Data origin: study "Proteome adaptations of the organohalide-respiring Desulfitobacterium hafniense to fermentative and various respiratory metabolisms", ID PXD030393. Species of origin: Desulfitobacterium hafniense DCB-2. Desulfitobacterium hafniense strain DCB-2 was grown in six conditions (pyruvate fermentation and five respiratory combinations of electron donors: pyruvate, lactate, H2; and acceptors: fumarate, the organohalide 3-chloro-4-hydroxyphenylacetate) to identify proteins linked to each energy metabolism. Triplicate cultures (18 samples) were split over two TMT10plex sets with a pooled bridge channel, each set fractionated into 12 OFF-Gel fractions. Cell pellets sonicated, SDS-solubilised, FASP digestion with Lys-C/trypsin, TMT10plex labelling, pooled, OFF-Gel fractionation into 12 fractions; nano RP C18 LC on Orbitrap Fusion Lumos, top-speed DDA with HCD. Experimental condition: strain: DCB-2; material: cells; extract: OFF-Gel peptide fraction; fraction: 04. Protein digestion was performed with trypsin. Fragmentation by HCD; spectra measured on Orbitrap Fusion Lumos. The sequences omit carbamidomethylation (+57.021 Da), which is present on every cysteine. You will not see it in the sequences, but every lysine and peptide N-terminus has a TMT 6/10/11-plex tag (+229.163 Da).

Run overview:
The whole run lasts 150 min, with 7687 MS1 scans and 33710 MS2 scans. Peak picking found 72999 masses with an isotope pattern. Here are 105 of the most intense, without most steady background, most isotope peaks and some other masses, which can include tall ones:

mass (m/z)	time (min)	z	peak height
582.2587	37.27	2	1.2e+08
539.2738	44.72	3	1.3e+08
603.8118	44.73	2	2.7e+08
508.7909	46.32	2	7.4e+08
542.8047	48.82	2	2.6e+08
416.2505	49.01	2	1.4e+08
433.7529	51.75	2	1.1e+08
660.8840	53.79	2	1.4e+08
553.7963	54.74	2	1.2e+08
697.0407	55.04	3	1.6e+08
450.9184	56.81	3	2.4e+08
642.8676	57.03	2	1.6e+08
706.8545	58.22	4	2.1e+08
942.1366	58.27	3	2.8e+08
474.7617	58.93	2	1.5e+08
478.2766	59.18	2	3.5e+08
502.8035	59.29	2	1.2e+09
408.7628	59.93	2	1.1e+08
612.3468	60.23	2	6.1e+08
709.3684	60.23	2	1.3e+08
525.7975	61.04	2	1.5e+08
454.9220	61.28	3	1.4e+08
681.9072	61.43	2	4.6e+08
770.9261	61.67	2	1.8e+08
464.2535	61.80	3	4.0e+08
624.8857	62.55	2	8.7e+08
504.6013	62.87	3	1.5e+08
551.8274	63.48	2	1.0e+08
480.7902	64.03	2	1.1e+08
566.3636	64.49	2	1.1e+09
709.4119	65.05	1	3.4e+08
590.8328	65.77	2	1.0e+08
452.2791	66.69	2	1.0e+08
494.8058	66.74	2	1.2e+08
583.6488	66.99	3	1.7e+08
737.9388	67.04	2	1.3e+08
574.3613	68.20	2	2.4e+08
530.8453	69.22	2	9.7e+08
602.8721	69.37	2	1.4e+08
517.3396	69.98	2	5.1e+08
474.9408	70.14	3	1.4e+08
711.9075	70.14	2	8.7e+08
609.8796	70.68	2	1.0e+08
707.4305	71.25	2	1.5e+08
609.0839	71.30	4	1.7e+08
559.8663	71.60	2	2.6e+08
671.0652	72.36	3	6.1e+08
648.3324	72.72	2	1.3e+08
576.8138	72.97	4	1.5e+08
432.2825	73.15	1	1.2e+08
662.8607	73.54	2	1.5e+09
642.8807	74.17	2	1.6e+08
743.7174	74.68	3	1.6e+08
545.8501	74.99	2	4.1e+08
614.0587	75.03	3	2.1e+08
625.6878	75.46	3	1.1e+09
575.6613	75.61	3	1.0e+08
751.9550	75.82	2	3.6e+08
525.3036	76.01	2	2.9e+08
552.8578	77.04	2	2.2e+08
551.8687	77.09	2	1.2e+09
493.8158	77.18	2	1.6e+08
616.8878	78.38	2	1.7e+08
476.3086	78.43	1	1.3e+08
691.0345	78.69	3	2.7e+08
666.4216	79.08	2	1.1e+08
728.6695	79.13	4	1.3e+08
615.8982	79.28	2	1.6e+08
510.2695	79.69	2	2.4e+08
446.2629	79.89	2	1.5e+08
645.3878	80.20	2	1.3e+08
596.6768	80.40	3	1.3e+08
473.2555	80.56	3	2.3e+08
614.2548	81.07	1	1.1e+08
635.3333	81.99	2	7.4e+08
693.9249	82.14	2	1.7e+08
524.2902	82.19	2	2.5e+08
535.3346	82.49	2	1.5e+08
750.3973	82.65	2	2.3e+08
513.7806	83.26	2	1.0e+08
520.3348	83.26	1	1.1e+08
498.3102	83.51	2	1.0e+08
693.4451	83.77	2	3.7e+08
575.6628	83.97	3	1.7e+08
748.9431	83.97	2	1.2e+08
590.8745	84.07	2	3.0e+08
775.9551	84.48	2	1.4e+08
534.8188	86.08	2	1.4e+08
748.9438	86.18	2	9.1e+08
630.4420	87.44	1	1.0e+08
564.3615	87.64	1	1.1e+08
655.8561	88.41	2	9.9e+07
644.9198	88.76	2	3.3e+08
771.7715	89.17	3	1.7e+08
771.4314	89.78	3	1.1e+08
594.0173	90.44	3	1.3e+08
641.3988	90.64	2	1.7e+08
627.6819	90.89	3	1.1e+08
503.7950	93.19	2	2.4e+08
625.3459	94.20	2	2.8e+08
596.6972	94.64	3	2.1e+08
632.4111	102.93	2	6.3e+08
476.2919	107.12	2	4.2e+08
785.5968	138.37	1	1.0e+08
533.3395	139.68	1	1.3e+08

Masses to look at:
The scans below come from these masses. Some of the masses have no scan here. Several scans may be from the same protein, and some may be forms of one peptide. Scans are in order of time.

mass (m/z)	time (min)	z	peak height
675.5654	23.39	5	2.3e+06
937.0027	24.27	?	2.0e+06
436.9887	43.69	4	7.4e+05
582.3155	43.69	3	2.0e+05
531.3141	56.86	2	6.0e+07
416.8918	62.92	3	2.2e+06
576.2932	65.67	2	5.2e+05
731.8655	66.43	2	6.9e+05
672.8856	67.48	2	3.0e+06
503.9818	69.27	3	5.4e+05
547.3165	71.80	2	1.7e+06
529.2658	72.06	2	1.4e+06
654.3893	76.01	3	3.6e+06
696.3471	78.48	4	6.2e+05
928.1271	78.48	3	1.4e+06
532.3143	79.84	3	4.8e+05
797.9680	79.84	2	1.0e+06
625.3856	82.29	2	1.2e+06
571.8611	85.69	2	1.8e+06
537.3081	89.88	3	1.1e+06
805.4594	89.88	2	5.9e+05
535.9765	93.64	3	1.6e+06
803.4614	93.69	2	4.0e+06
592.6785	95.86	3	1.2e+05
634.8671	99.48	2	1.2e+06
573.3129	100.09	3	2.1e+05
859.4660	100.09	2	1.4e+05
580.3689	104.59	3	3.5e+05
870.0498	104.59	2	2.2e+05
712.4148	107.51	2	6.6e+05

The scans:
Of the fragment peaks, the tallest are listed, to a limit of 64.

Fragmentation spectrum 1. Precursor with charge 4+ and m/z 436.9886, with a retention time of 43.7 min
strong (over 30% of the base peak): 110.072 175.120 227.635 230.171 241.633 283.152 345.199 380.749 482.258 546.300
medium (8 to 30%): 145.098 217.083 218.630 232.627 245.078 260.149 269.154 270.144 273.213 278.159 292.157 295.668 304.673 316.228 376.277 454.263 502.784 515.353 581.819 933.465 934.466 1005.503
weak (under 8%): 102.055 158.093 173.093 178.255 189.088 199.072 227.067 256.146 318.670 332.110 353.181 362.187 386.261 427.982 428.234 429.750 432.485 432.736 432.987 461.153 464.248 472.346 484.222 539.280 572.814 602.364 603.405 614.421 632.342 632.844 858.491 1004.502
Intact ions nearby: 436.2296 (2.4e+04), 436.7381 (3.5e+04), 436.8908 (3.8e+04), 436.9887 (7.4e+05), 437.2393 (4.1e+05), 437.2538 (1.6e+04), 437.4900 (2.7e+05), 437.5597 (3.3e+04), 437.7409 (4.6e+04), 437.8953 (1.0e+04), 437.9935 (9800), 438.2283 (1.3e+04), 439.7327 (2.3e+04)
Peptide call: DHTASEDEVKR (prob. 99%)
Labelled peaks: b1 (345.20), b2 (482.26), imm(H) (110.07), y7^2 (546.30), b2^2 (241.63), intact tag (230.17), b3-18^2 (283.15), y4^2 (380.75), y1 (175.12), y8^2 (581.82), a2 (454.26), y2-17 (515.35), TA-28 internal (145.10), b3^2 (292.16), y3^2 (316.23), SE internal (217.08), y6^2 (502.78), ED internal (245.08), b2-18^2 (232.63), SE-28 internal (189.09), b4-18^2 (318.67), b2-18 (464.25), y9^2+i (632.84), y9^2 (632.34), SED internal (332.11), b7-18^2 (484.22), b5-18^2 (362.19), imm(E) (102.06), y3-17 (614.42), TA internal (173.09), precursor-17^4 (432.74), y1-17 (158.09), precursor-17^4+i (432.99), y5-17 (858.49), precursor-18^4 (432.49), ED-18 internal (227.07), SE-18 internal (199.07), y8-18^2 (572.81), y5-17^2 (429.75), SEDE internal (461.15)

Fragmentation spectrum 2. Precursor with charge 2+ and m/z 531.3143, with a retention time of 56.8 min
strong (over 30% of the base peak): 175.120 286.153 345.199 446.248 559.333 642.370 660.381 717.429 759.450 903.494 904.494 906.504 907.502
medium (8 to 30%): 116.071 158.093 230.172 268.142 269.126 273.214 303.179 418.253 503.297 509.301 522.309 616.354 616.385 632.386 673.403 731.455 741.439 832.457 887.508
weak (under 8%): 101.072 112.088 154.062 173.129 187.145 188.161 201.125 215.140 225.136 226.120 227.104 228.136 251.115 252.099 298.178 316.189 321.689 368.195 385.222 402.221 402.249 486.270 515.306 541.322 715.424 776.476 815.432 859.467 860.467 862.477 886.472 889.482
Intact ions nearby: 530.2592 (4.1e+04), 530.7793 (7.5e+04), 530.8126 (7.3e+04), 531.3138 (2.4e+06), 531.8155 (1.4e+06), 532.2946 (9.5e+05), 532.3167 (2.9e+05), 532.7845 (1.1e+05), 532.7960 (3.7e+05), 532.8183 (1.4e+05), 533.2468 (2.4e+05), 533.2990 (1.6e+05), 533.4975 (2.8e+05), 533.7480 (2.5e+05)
Peptide call: DTITVQR (prob. 99%)
Labelled peaks: b4 (660.38), y1 (175.12), y6 (717.43), b3 (559.33), b4-18 (642.37), b2 (446.25), b5 (759.45), b1 (345.20), y2-17 (286.15), intact tag (230.17), b5-18 (741.44), y4 (503.30), y1-17 (158.09), b6 (887.51), y5 (616.39), a5 (731.46), a2 (418.25), precursor-18^2 (522.31), y2 (303.18), a4 (632.39), imm(Q) (101.07), y3 (402.25), VQ internal (228.14), y3-17 (385.22), TV-28 internal (173.13), imm(R-17) (112.09), TI-28 internal (187.15), y4-17 (486.27), TI internal (215.14), b3-18 (541.32), TV internal (201.13), TIT-18 internal (298.18), TIT internal (316.19)

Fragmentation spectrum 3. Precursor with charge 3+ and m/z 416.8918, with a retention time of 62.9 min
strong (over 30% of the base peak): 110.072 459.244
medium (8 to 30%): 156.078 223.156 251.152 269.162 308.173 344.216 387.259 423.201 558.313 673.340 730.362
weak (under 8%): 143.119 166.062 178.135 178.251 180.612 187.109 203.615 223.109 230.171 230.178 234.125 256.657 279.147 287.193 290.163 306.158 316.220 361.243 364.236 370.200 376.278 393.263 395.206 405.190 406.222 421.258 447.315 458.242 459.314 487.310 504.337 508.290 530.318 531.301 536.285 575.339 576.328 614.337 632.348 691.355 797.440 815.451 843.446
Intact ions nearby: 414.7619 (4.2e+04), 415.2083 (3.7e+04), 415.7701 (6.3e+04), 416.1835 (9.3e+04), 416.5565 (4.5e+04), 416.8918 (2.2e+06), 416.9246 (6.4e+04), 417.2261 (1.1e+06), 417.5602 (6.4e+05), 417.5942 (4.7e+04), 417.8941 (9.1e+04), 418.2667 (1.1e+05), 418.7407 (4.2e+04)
Peptide call: GGDVDGIHIH (prob. 99%)
Labelled peaks: b3 (459.24), imm(H) (110.07), y1 (156.08), y2-18 (251.15), GIH internal (308.17), DGIH internal (423.20), y2 (269.16), b5 (673.34), b4 (558.31), b2 (344.22), b6 (730.36), y3^2 (203.62), y3 (406.22), intact tag (230.17), a4 (530.32), a2 (316.22), b1 (287.19), GIHI internal (421.26), y5 (576.33), a7 (815.45), IHI internal (364.24), y6 (691.36), b7 (843.45)

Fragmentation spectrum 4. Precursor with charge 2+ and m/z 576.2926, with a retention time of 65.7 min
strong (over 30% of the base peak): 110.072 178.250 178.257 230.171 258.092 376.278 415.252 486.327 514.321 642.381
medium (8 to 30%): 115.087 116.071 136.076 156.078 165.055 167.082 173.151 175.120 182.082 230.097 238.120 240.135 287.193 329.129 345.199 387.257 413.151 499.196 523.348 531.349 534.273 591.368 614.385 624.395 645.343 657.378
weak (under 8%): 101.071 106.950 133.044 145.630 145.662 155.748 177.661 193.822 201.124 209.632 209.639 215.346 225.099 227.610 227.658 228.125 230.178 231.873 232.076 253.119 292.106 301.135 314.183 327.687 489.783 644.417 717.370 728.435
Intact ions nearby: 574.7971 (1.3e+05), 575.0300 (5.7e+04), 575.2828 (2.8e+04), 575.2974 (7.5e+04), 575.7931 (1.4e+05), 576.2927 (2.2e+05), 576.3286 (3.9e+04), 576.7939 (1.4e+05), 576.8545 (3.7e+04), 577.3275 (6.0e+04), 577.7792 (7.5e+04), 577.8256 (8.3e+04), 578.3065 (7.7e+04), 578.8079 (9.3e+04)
Peptide call: GQVQPCAY (prob. 99%)
Labelled peaks: b4 (642.38), intact tag (230.17), b2 (415.25), b3 (514.32), a3 (486.33), y1 (182.08), imm(Y) (136.08), a2 (387.26), a4 (614.39), PCA internal (329.13), b1 (287.19), y3 (413.15), imm(Q) (101.07), y2 (253.12), imm(C(cam)) (133.04)

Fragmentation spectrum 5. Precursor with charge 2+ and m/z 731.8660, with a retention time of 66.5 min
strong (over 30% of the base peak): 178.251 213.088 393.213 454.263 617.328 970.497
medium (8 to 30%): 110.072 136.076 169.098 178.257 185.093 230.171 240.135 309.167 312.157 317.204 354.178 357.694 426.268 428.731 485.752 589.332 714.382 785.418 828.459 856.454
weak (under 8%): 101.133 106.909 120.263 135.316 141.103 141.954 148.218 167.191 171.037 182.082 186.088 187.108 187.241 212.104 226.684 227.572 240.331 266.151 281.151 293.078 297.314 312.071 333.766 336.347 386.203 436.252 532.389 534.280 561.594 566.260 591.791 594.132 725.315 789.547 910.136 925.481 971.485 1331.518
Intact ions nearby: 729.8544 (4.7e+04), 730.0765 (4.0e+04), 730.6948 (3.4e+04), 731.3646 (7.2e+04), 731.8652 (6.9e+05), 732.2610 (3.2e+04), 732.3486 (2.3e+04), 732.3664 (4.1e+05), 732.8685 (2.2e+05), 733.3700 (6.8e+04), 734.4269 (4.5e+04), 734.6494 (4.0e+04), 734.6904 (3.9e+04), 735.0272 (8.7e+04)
Peptide call: SHYPAANPDVY (prob. 99%)
Labelled peaks: b3 (617.33), b2 (454.26), PD internal (213.09), b5^2 (393.21), b7 (970.50), a3 (589.33), b1 (317.20), b5 (785.42), a2 (426.27), imm(Y) (136.08), PAA internal (240.14), intact tag (230.17), PAAN internal (354.18), b6^2 (428.73), PD-28 internal (185.09), b7^2 (485.75), PDV internal (312.16), b6 (856.45), a6 (828.46), imm(H) (110.07), PA internal (169.10), b4 (714.38), NP internal (212.10), b2-18 (436.25), b8^2 (534.28), y1 (182.08), PA-28 internal (141.10), PAANPD internal (566.26), y2 (281.15), b9^2 (591.79), AN internal (186.09)

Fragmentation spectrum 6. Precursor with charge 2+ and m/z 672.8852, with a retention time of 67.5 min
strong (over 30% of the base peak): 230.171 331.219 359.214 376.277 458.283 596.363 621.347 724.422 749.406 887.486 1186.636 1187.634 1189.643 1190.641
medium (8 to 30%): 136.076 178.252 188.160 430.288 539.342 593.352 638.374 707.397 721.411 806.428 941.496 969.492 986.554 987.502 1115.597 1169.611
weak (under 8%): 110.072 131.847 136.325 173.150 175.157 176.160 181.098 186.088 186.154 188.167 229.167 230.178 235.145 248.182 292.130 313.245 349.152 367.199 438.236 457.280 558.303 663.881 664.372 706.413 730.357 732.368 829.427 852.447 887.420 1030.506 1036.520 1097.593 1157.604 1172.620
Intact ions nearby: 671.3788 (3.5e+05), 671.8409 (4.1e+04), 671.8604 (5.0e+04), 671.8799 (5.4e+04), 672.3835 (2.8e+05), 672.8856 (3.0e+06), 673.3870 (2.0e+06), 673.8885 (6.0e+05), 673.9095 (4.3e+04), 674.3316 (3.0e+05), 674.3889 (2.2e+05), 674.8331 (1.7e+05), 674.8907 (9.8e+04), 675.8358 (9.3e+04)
Peptide call: EVYQGYK (prob. 99%)
Labelled peaks: b1 (359.21), intact tag (230.17), b2 (458.28), y3 (596.36), y5 (887.49), a1 (331.22), b3 (621.35), y1 (376.28), b4 (749.41), y4 (724.42), y6 (986.55), b5 (806.43), a2 (430.29), y2 (539.34), a6 (941.50), b6 (969.49), a3 (593.35), a4 (721.41), y4-17 (707.40), imm(Y) (136.08), precursor-17^2 (664.37), precursor-18^2 (663.88), YQG internal (349.15), y4-18 (706.41), YQ internal (292.13), QG internal (186.09)

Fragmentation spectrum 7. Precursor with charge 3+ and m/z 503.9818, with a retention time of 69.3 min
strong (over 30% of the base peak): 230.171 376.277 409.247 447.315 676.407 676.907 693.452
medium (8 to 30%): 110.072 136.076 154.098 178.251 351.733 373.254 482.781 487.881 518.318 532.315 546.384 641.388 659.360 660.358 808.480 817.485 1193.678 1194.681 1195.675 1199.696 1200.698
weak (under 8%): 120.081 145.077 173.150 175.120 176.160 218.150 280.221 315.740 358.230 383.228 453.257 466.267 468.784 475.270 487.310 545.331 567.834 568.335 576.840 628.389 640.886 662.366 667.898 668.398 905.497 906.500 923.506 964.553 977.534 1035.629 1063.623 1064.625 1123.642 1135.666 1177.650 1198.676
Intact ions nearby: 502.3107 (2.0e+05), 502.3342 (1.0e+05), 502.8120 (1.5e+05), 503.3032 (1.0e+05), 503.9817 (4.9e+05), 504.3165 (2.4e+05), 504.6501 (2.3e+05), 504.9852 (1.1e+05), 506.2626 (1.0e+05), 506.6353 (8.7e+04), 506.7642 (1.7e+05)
Peptide call: KDDFVAK (prob. 99%)
Labelled peaks: b3^2 (409.25), intact tag (230.17), y2 (447.32), y4 (693.45), y1 (376.28), b2^2 (351.73), b4^2 (482.78), y3 (546.38), y5 (808.48), b3 (817.49), b5^2 (532.32), b6^2+i (568.34), y6 (923.51), b4 (964.55), b5+i (1064.63), b6^2 (567.83), a5 (1035.63), b5 (1063.62), imm(F) (120.08), y6-18^2 (453.26), y6-18 (905.50)

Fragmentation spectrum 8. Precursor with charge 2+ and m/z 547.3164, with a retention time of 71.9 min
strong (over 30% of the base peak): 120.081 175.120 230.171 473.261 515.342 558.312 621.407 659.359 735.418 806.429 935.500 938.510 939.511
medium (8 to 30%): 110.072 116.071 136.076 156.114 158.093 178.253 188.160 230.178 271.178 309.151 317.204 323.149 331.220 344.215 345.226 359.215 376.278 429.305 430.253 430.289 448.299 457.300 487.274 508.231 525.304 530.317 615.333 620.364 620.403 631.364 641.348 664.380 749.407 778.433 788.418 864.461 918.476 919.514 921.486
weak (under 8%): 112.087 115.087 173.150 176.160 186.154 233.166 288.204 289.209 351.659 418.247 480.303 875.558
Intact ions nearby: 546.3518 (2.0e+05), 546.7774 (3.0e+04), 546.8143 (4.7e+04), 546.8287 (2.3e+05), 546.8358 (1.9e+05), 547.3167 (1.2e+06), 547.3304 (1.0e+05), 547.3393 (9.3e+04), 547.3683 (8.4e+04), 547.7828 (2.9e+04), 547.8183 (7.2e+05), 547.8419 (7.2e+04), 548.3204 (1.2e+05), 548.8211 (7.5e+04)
Peptide call: EAGATFLR (prob. 99%)
Labelled peaks: y1 (175.12), intact tag (230.17), b5 (659.36), b6 (806.43), imm(F) (120.08), b4 (558.31), y7 (735.42), b1 (359.22), b5-18 (641.35), y1-17 (158.09), a6 (778.43), b3 (487.27), a1 (331.22), y2-17 (271.18), a4 (530.32), y6 (664.38), a5 (631.36), b6-18 (788.42), b2 (430.25), b7 (919.51), y3-17 (418.25), y2 (288.20), imm(R-17) (112.09)

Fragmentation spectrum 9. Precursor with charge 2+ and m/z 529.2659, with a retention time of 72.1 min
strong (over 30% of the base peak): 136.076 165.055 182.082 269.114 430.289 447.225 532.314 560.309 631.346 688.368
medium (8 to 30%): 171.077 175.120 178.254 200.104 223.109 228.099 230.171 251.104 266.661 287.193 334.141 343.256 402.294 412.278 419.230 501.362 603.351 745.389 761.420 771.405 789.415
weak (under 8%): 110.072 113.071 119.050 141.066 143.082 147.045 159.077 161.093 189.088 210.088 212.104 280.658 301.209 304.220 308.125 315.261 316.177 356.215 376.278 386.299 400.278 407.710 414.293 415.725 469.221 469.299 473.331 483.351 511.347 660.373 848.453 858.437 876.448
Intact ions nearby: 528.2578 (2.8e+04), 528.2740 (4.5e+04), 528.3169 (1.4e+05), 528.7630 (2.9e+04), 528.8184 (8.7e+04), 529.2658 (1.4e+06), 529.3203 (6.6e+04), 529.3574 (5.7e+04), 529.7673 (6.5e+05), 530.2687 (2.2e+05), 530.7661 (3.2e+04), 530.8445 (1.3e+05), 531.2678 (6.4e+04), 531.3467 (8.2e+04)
Peptide call: GCLAGTSY (prob. 99%)
Labelled peaks: b3 (560.31), b2 (447.23), b4 (631.35), b5 (688.37), y1 (182.08), imm(Y) (136.08), a3 (532.31), y2 (269.11), intact tag (230.17), a6 (761.42), a2 (419.23), a4 (603.35), b6-18 (771.41), b6 (789.42), TS-18 internal (171.08), y2-18 (251.10), b1 (287.19), GT-18 internal (141.07), b7-18 (858.44), TS-28 internal (161.09), a7 (848.45), a5 (660.37), GT internal (159.08), TS internal (189.09), b7 (876.45)

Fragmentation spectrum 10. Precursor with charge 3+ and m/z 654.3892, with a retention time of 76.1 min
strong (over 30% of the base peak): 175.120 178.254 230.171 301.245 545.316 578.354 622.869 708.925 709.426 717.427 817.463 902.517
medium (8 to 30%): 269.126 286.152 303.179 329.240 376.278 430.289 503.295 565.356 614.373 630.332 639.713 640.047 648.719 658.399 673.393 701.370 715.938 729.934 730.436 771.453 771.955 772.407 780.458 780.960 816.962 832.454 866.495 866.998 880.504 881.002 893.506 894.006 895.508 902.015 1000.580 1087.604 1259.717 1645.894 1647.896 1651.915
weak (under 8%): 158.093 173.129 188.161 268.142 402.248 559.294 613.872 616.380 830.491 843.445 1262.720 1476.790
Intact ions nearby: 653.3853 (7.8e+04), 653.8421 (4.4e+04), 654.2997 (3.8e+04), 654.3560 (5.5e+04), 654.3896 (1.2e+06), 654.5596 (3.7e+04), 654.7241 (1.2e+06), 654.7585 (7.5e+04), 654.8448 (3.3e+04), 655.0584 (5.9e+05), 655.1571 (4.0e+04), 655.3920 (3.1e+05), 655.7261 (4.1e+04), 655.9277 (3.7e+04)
Compared with scan 2, the neutral mass is about 899.53 Da heavier. The peaks in common include scan 2's y1, y2, y3, y4, y5 and y6.
Peptide call: VTDINKDTITVQR (prob. 99%)
Labelled peaks: intact tag (230.17), b3 (545.32), y1 (175.12), y6 (717.43), b7^2 (622.87), y10^2+i (709.43), y10^2 (708.93), y12^2+i (817.46), a1 (301.25), b1 (329.24), b8^2 (673.39), y2-17 (286.15), b10-18^2+i (771.96), y12^2 (816.96), b10^2+i (780.96), precursor-17^3 (648.72), b9^2+i (730.44), y7 (832.45), b10-18^2 (771.45), b10^2 (780.46), b9^2 (729.93), y4 (503.30), b2 (430.29), b6^2 (565.36), b4 (658.40), y2 (303.18), y1-17 (158.09), y5 (616.38), y3 (402.25)

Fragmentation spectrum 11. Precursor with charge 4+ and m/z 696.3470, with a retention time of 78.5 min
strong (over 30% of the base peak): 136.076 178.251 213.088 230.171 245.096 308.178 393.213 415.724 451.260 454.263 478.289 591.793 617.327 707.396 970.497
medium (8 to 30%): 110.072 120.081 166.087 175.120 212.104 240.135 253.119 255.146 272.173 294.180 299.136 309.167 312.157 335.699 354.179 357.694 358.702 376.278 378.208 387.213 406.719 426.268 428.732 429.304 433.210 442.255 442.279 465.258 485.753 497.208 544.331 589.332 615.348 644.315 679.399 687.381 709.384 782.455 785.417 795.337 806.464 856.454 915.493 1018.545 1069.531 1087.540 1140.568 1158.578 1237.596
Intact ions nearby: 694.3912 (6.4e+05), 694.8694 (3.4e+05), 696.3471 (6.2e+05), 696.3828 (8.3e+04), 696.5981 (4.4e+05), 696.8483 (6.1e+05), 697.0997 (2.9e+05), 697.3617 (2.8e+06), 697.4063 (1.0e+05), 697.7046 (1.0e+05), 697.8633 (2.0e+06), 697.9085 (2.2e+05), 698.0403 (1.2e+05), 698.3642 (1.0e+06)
Against scan 5, this peptide measures about 1319.64 Da heavier. Shared peaks include that scan's b3, b5, b5^2, b6, b6^2, b7, b7^2 and b9^2.
Peptide call: SHYPAANPDVYDAKPNSPM(ox)SF (prob. 90%) / SHYPAANPDVYDAKPNSP(ox)MSF (prob. 10%)
These differ only in where the modification sits.
Labelled peaks for the leading candidate: b3 (617.33), intact tag (230.17), b2 (454.26), b5^2 (393.21), b7 (970.50), b9^2 (591.79), imm(Y) (136.08), YDAK internal (707.40), b7^2 (485.75), y4 (497.21), DAK internal (544.33), a3 (589.33), imm(H) (110.07), b6 (856.45), b6^2 (428.73), b5 (785.42), y1 (166.09), PAAN internal (354.18), y2 (253.12), imm(F) (120.08), b3^2 (309.17), PDV internal (312.16), PNS internal (299.14), y7 (795.34), b4^2 (357.69), PAA internal (240.14), a2 (426.27), y4-64 (433.21)

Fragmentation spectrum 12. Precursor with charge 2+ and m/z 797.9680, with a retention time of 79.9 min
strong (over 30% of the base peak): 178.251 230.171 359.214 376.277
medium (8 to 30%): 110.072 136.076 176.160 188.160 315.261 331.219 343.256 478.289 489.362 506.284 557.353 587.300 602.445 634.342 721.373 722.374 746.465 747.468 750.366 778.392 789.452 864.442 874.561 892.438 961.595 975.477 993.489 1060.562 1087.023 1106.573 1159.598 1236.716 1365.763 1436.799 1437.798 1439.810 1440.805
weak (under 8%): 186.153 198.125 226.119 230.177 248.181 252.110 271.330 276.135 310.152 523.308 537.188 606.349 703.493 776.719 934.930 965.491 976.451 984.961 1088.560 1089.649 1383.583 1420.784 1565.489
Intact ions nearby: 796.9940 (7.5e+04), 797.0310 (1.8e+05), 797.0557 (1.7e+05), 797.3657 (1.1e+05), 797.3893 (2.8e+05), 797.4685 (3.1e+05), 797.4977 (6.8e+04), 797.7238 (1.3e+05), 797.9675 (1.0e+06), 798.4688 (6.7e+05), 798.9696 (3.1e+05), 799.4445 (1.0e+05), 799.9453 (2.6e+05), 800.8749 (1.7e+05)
Peptide call: EFQSGNTIIK (prob. 99%)
Labelled peaks: intact tag (230.17), y1 (376.28), b1 (359.21), y2 (489.36), b7 (993.49), b2 (506.28), a1 (331.22), b3 (634.34), b6 (892.44), y9 (1236.72), b7-18 (975.48), b8 (1106.57), y6 (874.56), a2 (478.29), y3 (602.45), a6 (864.44), y7 (961.60), precursor-17^2 (789.45), b5 (778.39), b4 (721.37), a7 (965.49), b8-18 (1088.56), a3 (606.35), b7-17 (976.45), y8 (1089.65), y4 (703.49), FQ internal (276.14)

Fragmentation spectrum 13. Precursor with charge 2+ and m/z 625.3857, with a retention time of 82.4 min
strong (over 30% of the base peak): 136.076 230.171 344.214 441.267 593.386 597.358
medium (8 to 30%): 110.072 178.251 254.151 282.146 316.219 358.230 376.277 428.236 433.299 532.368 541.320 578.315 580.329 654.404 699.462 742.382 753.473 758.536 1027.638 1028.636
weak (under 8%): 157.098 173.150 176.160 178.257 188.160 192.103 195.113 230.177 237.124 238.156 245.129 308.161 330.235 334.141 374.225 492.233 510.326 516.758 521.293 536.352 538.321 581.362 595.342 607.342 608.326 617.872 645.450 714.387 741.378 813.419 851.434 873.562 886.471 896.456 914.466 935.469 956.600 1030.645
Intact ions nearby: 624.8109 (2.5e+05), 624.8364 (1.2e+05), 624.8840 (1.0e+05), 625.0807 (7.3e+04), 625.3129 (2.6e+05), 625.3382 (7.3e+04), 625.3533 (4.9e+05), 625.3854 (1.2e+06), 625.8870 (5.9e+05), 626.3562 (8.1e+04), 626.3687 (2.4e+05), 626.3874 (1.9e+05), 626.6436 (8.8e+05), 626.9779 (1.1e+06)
Peptide call: M(ox)DLLVGK (prob. 90%)
Labelled peaks: precursor-64^2 (593.39), intact tag (230.17), b2-64 (428.24), y2 (433.30), b4-64 (654.40), y1 (376.28), y3 (532.37), b3-64 (541.32), y5 (758.54), b5-64 (753.47), y6 (873.56), y4 (645.45), b2 (492.23)

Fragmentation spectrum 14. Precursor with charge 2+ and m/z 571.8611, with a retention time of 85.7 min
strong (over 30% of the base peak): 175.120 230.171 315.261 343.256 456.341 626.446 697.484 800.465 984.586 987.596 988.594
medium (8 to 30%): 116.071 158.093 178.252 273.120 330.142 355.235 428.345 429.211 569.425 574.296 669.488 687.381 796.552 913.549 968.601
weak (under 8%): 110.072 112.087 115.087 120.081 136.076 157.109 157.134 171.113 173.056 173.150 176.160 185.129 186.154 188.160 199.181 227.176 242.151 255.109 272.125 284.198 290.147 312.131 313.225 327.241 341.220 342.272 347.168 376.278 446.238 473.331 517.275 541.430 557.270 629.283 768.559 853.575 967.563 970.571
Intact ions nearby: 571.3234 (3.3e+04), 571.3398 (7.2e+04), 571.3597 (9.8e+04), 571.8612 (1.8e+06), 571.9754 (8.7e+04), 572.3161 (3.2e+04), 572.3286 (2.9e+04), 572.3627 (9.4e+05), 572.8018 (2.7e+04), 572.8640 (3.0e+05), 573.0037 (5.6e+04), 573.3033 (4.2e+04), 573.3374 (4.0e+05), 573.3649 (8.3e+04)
Peptide call: IIIGAVGDR (prob. 99%)
Labelled peaks: intact tag (230.17), y1 (175.12), b1 (343.26), y8 (800.47), b2 (456.34), b5 (697.48), b4 (626.45), a1 (315.26), y7 (687.38), y3-17 (330.14), y6 (574.30), b3 (569.43), y1-17 (158.09), b8 (968.60), b6 (796.55), y4-17 (429.21), y2-17 (273.12), IIGA internal (355.24), a5 (669.49), a2 (428.35), IGA internal (242.15), II-28 internal (199.18), VGD internal (272.13), IIG internal (284.20), imm(R-17) (112.09), y4 (446.24), y3 (347.17), IGAV internal (341.22), b7 (853.58), II internal (227.18), y6-17 (557.27), IG internal (171.11), y5 (517.28), y2 (290.15), a6 (768.56), GD internal (173.06), a3 (541.43), y1-18 (157.11)

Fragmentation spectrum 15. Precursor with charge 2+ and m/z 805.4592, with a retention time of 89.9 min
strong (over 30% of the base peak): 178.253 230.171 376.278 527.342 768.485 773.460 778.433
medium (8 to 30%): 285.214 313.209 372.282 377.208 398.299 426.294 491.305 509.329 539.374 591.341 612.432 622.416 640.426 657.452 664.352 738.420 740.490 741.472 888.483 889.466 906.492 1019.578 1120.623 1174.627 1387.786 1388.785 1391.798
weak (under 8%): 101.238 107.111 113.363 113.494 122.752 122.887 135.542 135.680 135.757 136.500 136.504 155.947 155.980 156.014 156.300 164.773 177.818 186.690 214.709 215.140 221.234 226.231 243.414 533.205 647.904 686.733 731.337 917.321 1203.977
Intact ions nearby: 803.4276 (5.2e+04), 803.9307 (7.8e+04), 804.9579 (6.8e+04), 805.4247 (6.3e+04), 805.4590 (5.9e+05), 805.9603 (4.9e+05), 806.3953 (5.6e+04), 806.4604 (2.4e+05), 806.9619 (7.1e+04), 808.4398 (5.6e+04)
Peptide call: M(ox)LTIQPW(kyn)DK (prob. 90%)
Labelled peaks: y4 (778.43), intact tag (230.17), y1 (376.28), precursor-64^2 (773.46), b5-64 (768.49), b3-64 (527.34), b4-64 (640.43), b2-64 (426.29), y6 (1019.58), y5 (906.49), y5-17 (889.47), y7 (1120.62), y2 (491.31), b1 (377.21), y3-17 (664.35), b3 (591.34), y5-18 (888.48)

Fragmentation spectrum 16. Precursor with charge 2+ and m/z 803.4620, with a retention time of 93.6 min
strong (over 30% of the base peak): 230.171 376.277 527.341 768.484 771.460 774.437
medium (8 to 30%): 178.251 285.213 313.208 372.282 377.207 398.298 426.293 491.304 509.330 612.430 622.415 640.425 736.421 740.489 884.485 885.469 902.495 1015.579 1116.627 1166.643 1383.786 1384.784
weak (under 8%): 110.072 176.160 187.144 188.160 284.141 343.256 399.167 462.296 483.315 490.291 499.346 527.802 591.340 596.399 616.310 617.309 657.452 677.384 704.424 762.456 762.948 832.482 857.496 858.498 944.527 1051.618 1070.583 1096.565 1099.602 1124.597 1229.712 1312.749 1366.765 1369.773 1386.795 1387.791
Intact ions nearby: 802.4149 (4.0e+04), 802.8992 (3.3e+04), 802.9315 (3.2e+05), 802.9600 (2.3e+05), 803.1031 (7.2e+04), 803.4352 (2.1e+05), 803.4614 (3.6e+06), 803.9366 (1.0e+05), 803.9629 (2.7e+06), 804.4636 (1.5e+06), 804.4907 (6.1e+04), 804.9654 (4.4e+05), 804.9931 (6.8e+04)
Compared with scan 15, the neutral mass is about 3.99 Da lighter. Shared peaks include that scan's b1, b3, y1 and y2. Moved by the same mass: that scan's y4 to 774.44, y5 to 902.50, y6 to 1015.58, y7 to 1116.63.
Peptide call: M(ox)LTIQPWDK (prob. 99%)
Labelled peaks: y4 (774.44), precursor-64^2 (771.46), y1 (376.28), intact tag (230.17), b5-64 (768.48), b3-64 (527.34), b4-64 (640.43), y5-17 (885.47), y2 (491.30), b2-64 (426.29), y6 (1015.58), b8-64 (1166.64), b1 (377.21), y5 (902.50), y7 (1116.63), y5-18 (884.49), y8 (1229.71), b3 (591.34), y3 (677.38), b5 (832.48), b2 (490.29), PWD internal (399.17), b4 (704.42), y7-17 (1099.60), b7-64 (1051.62), a2 (462.30)

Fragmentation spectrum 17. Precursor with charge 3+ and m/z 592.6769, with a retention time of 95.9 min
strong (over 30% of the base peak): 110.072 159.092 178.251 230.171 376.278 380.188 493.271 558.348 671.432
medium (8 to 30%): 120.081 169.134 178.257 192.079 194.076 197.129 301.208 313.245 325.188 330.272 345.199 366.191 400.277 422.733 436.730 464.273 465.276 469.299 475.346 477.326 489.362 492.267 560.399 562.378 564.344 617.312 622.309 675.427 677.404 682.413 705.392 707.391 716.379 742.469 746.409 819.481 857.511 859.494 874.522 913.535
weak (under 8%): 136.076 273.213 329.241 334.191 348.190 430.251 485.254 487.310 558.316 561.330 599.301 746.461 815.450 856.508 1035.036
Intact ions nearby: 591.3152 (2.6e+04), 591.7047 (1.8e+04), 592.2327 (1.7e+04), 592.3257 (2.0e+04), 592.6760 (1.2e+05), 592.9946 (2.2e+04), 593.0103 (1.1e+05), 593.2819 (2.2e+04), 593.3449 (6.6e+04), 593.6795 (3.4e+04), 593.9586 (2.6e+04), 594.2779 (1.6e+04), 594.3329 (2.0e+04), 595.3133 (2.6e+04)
Peptide call: AVSALANGWDSVK (prob. 99%)
Labelled peaks: intact tag (230.17), y1 (376.28), imm(W) (159.09), b5 (671.43), b4 (558.35), y3 (562.38), y4 (677.40), y2 (475.35), b6 (742.47), b8 (913.54), b2 (400.28), b1 (301.21), b3-18 (469.30), b3 (487.31), b7 (856.51), a1 (273.21)

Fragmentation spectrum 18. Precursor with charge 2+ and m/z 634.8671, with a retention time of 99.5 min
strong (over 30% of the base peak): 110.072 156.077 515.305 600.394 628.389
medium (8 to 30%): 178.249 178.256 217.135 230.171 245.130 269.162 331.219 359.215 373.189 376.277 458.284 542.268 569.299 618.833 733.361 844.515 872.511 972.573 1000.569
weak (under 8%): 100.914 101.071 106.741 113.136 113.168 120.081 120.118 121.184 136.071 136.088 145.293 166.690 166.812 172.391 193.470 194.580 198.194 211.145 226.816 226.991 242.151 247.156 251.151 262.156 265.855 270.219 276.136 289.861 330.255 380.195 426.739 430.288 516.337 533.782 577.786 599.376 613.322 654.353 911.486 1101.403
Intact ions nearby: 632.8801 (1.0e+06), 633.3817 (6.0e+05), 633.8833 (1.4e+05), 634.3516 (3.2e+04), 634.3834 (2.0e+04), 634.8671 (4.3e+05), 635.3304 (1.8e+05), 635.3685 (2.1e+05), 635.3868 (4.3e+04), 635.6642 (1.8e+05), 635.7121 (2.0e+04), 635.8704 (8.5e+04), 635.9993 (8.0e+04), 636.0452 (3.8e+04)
Peptide call: EVGLPFQIH (prob. 99%)
Labelled peaks: y1 (156.08), b4 (628.39), b3 (515.31), imm(H) (110.07), a4 (600.39), b1 (359.22), b6 (872.51), intact tag (230.17), b7 (1000.57), PFQ internal (373.19), a6 (844.52), PF-28 internal (217.14), y2 (269.16), a1 (331.22), a7 (972.57), b2 (458.28), PF internal (245.13), imm(Q) (101.07), imm(F) (120.08), a2 (430.29), y3-17 (380.20), LP internal (211.15), QI internal (242.15), FQ internal (276.14), y2-18 (251.15)

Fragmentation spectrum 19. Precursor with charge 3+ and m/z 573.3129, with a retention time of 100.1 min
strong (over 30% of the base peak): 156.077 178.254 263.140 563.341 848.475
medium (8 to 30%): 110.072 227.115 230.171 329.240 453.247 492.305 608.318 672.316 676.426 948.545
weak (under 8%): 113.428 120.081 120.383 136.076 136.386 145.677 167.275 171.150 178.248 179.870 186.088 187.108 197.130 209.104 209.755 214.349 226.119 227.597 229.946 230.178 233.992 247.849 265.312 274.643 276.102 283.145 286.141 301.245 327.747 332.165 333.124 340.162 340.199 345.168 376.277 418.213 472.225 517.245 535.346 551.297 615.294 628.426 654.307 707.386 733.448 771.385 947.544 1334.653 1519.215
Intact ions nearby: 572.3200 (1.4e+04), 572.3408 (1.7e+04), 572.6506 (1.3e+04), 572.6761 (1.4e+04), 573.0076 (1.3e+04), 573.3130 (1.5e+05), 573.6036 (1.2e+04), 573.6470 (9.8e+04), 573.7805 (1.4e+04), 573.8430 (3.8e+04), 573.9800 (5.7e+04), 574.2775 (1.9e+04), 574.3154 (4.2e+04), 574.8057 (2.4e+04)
Peptide call: VYALGDVVGGAM(ox)LAH (prob. 99%)
Labelled peaks: b6 (848.48), b3 (563.34), y1 (156.08), y2 (227.12), y7 (672.32), b2 (492.31), b1 (329.24), intact tag (230.17), y7-64 (608.32), b4 (676.43), imm(H) (110.07), b7 (947.54), b5 (733.45), imm(Y) (136.08), a1 (301.25), LGD internal (286.14), y3 (340.20), GGAM(ox) internal (333.12), GAM(ox) internal (276.10), y8-64 (707.39), y6 (615.29), y8 (771.39), GGA internal (186.09), y2-18 (209.10), AM(ox)L internal (332.17), y6-64 (551.30), a3 (535.35)

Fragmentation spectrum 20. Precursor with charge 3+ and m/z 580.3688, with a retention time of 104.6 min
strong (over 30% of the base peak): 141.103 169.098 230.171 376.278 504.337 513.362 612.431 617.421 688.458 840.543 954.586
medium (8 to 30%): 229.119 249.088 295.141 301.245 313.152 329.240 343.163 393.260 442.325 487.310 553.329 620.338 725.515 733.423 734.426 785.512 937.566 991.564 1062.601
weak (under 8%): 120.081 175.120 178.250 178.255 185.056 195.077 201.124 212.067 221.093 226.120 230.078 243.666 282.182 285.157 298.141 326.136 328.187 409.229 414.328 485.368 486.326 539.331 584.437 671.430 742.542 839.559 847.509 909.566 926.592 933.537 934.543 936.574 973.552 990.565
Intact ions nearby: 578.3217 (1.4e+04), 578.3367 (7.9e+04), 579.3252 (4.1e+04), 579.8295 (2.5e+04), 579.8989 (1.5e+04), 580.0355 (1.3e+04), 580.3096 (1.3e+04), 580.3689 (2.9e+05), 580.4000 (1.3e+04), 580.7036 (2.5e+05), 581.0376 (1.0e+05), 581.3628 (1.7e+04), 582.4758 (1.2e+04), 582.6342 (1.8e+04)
Peptide call: VIAVLDNPALQK (prob. 99%)
Labelled peaks: b4 (612.43), y2 (504.34), y3 (617.42), b3 (513.36), b6 (840.54), y1 (376.28), b7 (954.59), intact tag (230.17), PA-28 internal (141.10), PA internal (169.10), y4 (688.46), b1 (329.24), y5 (785.51), y2-17 (487.31), b5 (725.52), b2 (442.33), y5^2 (393.26), a1 (301.25), b7-17 (937.57), LD internal (229.12), LDN internal (343.16), a7 (926.59), a4 (584.44), DN internal (230.08), b7-18 (936.57), y2-18 (486.33), a2 (414.33), PAL internal (282.18), a3 (485.37), LD-28 internal (201.12), y4-17 (671.43), VLD internal (328.19)

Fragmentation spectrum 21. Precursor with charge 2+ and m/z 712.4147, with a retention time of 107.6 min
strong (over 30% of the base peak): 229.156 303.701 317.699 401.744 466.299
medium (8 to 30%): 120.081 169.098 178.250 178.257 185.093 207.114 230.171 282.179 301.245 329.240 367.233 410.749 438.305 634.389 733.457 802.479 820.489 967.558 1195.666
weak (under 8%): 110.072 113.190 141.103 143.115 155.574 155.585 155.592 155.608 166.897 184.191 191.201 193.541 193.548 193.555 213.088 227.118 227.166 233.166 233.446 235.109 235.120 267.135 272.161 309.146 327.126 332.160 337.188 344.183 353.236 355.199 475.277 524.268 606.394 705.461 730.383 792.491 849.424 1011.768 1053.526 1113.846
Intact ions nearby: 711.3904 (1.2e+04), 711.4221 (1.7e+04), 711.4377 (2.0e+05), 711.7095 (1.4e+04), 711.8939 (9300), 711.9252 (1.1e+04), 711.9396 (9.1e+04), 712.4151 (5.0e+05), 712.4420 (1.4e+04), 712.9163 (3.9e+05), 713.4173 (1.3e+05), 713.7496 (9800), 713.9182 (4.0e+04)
Peptide call: VHPAVSFLDPL (prob. 99%)
Labelled peaks: y2 (229.16), b2 (466.30), b6-18^2 (401.74), b1 (329.24), intact tag (230.17), b4 (634.39), a2 (438.31), b6^2 (410.75), b9 (1195.67), PA internal (169.10), b5 (733.46), b5^2 (367.23), a1 (301.25), b6 (820.49), imm(F) (120.08), DP-28 internal (185.09), b6-18 (802.48), b7 (967.56), SF-28 internal (207.11), HP internal (235.12), b7-18^2 (475.28), DP internal (213.09), a4 (606.39), PAVS internal (355.20), y3 (344.18), imm(H) (110.07), SF internal (235.11), a5 (705.46), PA-28 internal (141.10), a6 (792.49)

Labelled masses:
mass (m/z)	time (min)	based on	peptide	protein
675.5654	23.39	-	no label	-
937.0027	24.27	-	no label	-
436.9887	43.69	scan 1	DHTASEDEVKR	frr
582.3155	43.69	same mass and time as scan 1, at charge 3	DHTASEDEVKR	frr
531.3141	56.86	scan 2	DTITVQR	Electron transfer flavoprotein small subunit (B8FX81)
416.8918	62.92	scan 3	GGDVDGIHIH	dapB
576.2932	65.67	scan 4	GQVQPCAY	Radical SAM domain protein (B8G2L8)
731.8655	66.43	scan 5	SHYPAANPDVY	Fumarate reductase/succinate dehydrogenase flavoprotein domain protein (B8FUC1)
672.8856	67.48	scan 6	EVYQGYK	rimP
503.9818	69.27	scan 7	KDDFVAK	Metal-binding protein (B8FWS8)
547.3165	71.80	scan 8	EAGATFLR	Phospho-2-dehydro-3-deoxyheptonate aldolase (B8FPI0)
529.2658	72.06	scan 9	GCLAGTSY	Radical SAM domain protein (B8G2L8)
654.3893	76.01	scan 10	VTDINKDTITVQR	Electron transfer flavoprotein small subunit (B8FX81)
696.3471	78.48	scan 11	SHYPAANPDVYDAKPNSPM(ox)SF (site uncertain)	Fumarate reductase/succinate dehydrogenase flavoprotein domain protein (B8FUC1)
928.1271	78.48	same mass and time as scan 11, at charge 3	SHYPAANPDVYDAKPNSPM(ox)SF (site uncertain)	Fumarate reductase/succinate dehydrogenase flavoprotein domain protein (B8FUC1)
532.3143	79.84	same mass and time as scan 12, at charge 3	EFQSGNTIIK	Phospho-2-dehydro-3-deoxyheptonate aldolase (B8FPI0)
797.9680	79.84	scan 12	EFQSGNTIIK	Phospho-2-dehydro-3-deoxyheptonate aldolase (B8FPI0)
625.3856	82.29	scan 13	M(ox)DLLVGK	mnmE
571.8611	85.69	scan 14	IIIGAVGDR	Phospho-2-dehydro-3-deoxyheptonate aldolase (B8FPI0)
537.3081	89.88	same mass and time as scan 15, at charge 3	M(ox)LTIQPW(kyn)DK	frr
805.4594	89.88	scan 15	M(ox)LTIQPW(kyn)DK	frr
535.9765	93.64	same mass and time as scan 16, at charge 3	M(ox)LTIQPWDK	frr
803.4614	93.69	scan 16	M(ox)LTIQPWDK	frr
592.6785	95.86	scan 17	AVSALANGWDSVK	mnmE
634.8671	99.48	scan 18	EVGLPFQIH	Radical SAM domain protein (B8G2L8)
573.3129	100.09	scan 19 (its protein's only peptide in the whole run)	VYALGDVVGGAM(ox)LAH	Dihydrolipoyl dehydrogenase (B8FT67) (rests on one peptide)
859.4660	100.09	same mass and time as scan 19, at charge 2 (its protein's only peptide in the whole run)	VYALGDVVGGAM(ox)LAH	Dihydrolipoyl dehydrogenase (B8FT67) (rests on one peptide)
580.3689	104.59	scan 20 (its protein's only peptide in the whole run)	VIAVLDNPALQK	Tetratricopeptide repeat protein (B8FYW3) (rests on one peptide)
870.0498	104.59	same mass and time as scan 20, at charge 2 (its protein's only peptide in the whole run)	VIAVLDNPALQK	Tetratricopeptide repeat protein (B8FYW3) (rests on one peptide)
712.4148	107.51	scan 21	VHPAVSFLDPL	MazG family protein (B8FZC0)

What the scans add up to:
- Scans 1, 15 and 16: 2 peptides of Ribosome-recycling factor (frr, B8FRG2). These scans cover residues 64-72 and 145-155 of its 185 residues.
- Scans 2 and 10: 2 peptides of Electron transfer flavoprotein small subunit (Dhaf_2776, B8FX81). These scans cover residues 150-162 of its 277 residues.
- Scans 4, 9 and 18: 3 peptides of Radical SAM domain protein (Dhaf_3350, B8G2L8). These scans cover residues 136-144, 236-243 and 250-257 of its 332 residues.
- Scans 5 and 11: 2 peptides of Fumarate reductase/succinate dehydrogenase flavoprotein domain protein (Dhaf_2507, B8FUC1). These scans cover residues 189-209 of its 602 residues.
- Scans 8, 12 and 14: 3 peptides of Phospho-2-dehydro-3-deoxyheptonate aldolase (Dhaf_3394, B8FPI0). These scans cover residues 37-45, 75-84 and 119-126 of its 342 residues.
- Scans 13 and 17: 2 peptides of tRNA modification GTPase MnmE (mnmE, B8G0L3). These scans cover residues 334-340 and 404-416 of its 459 residues.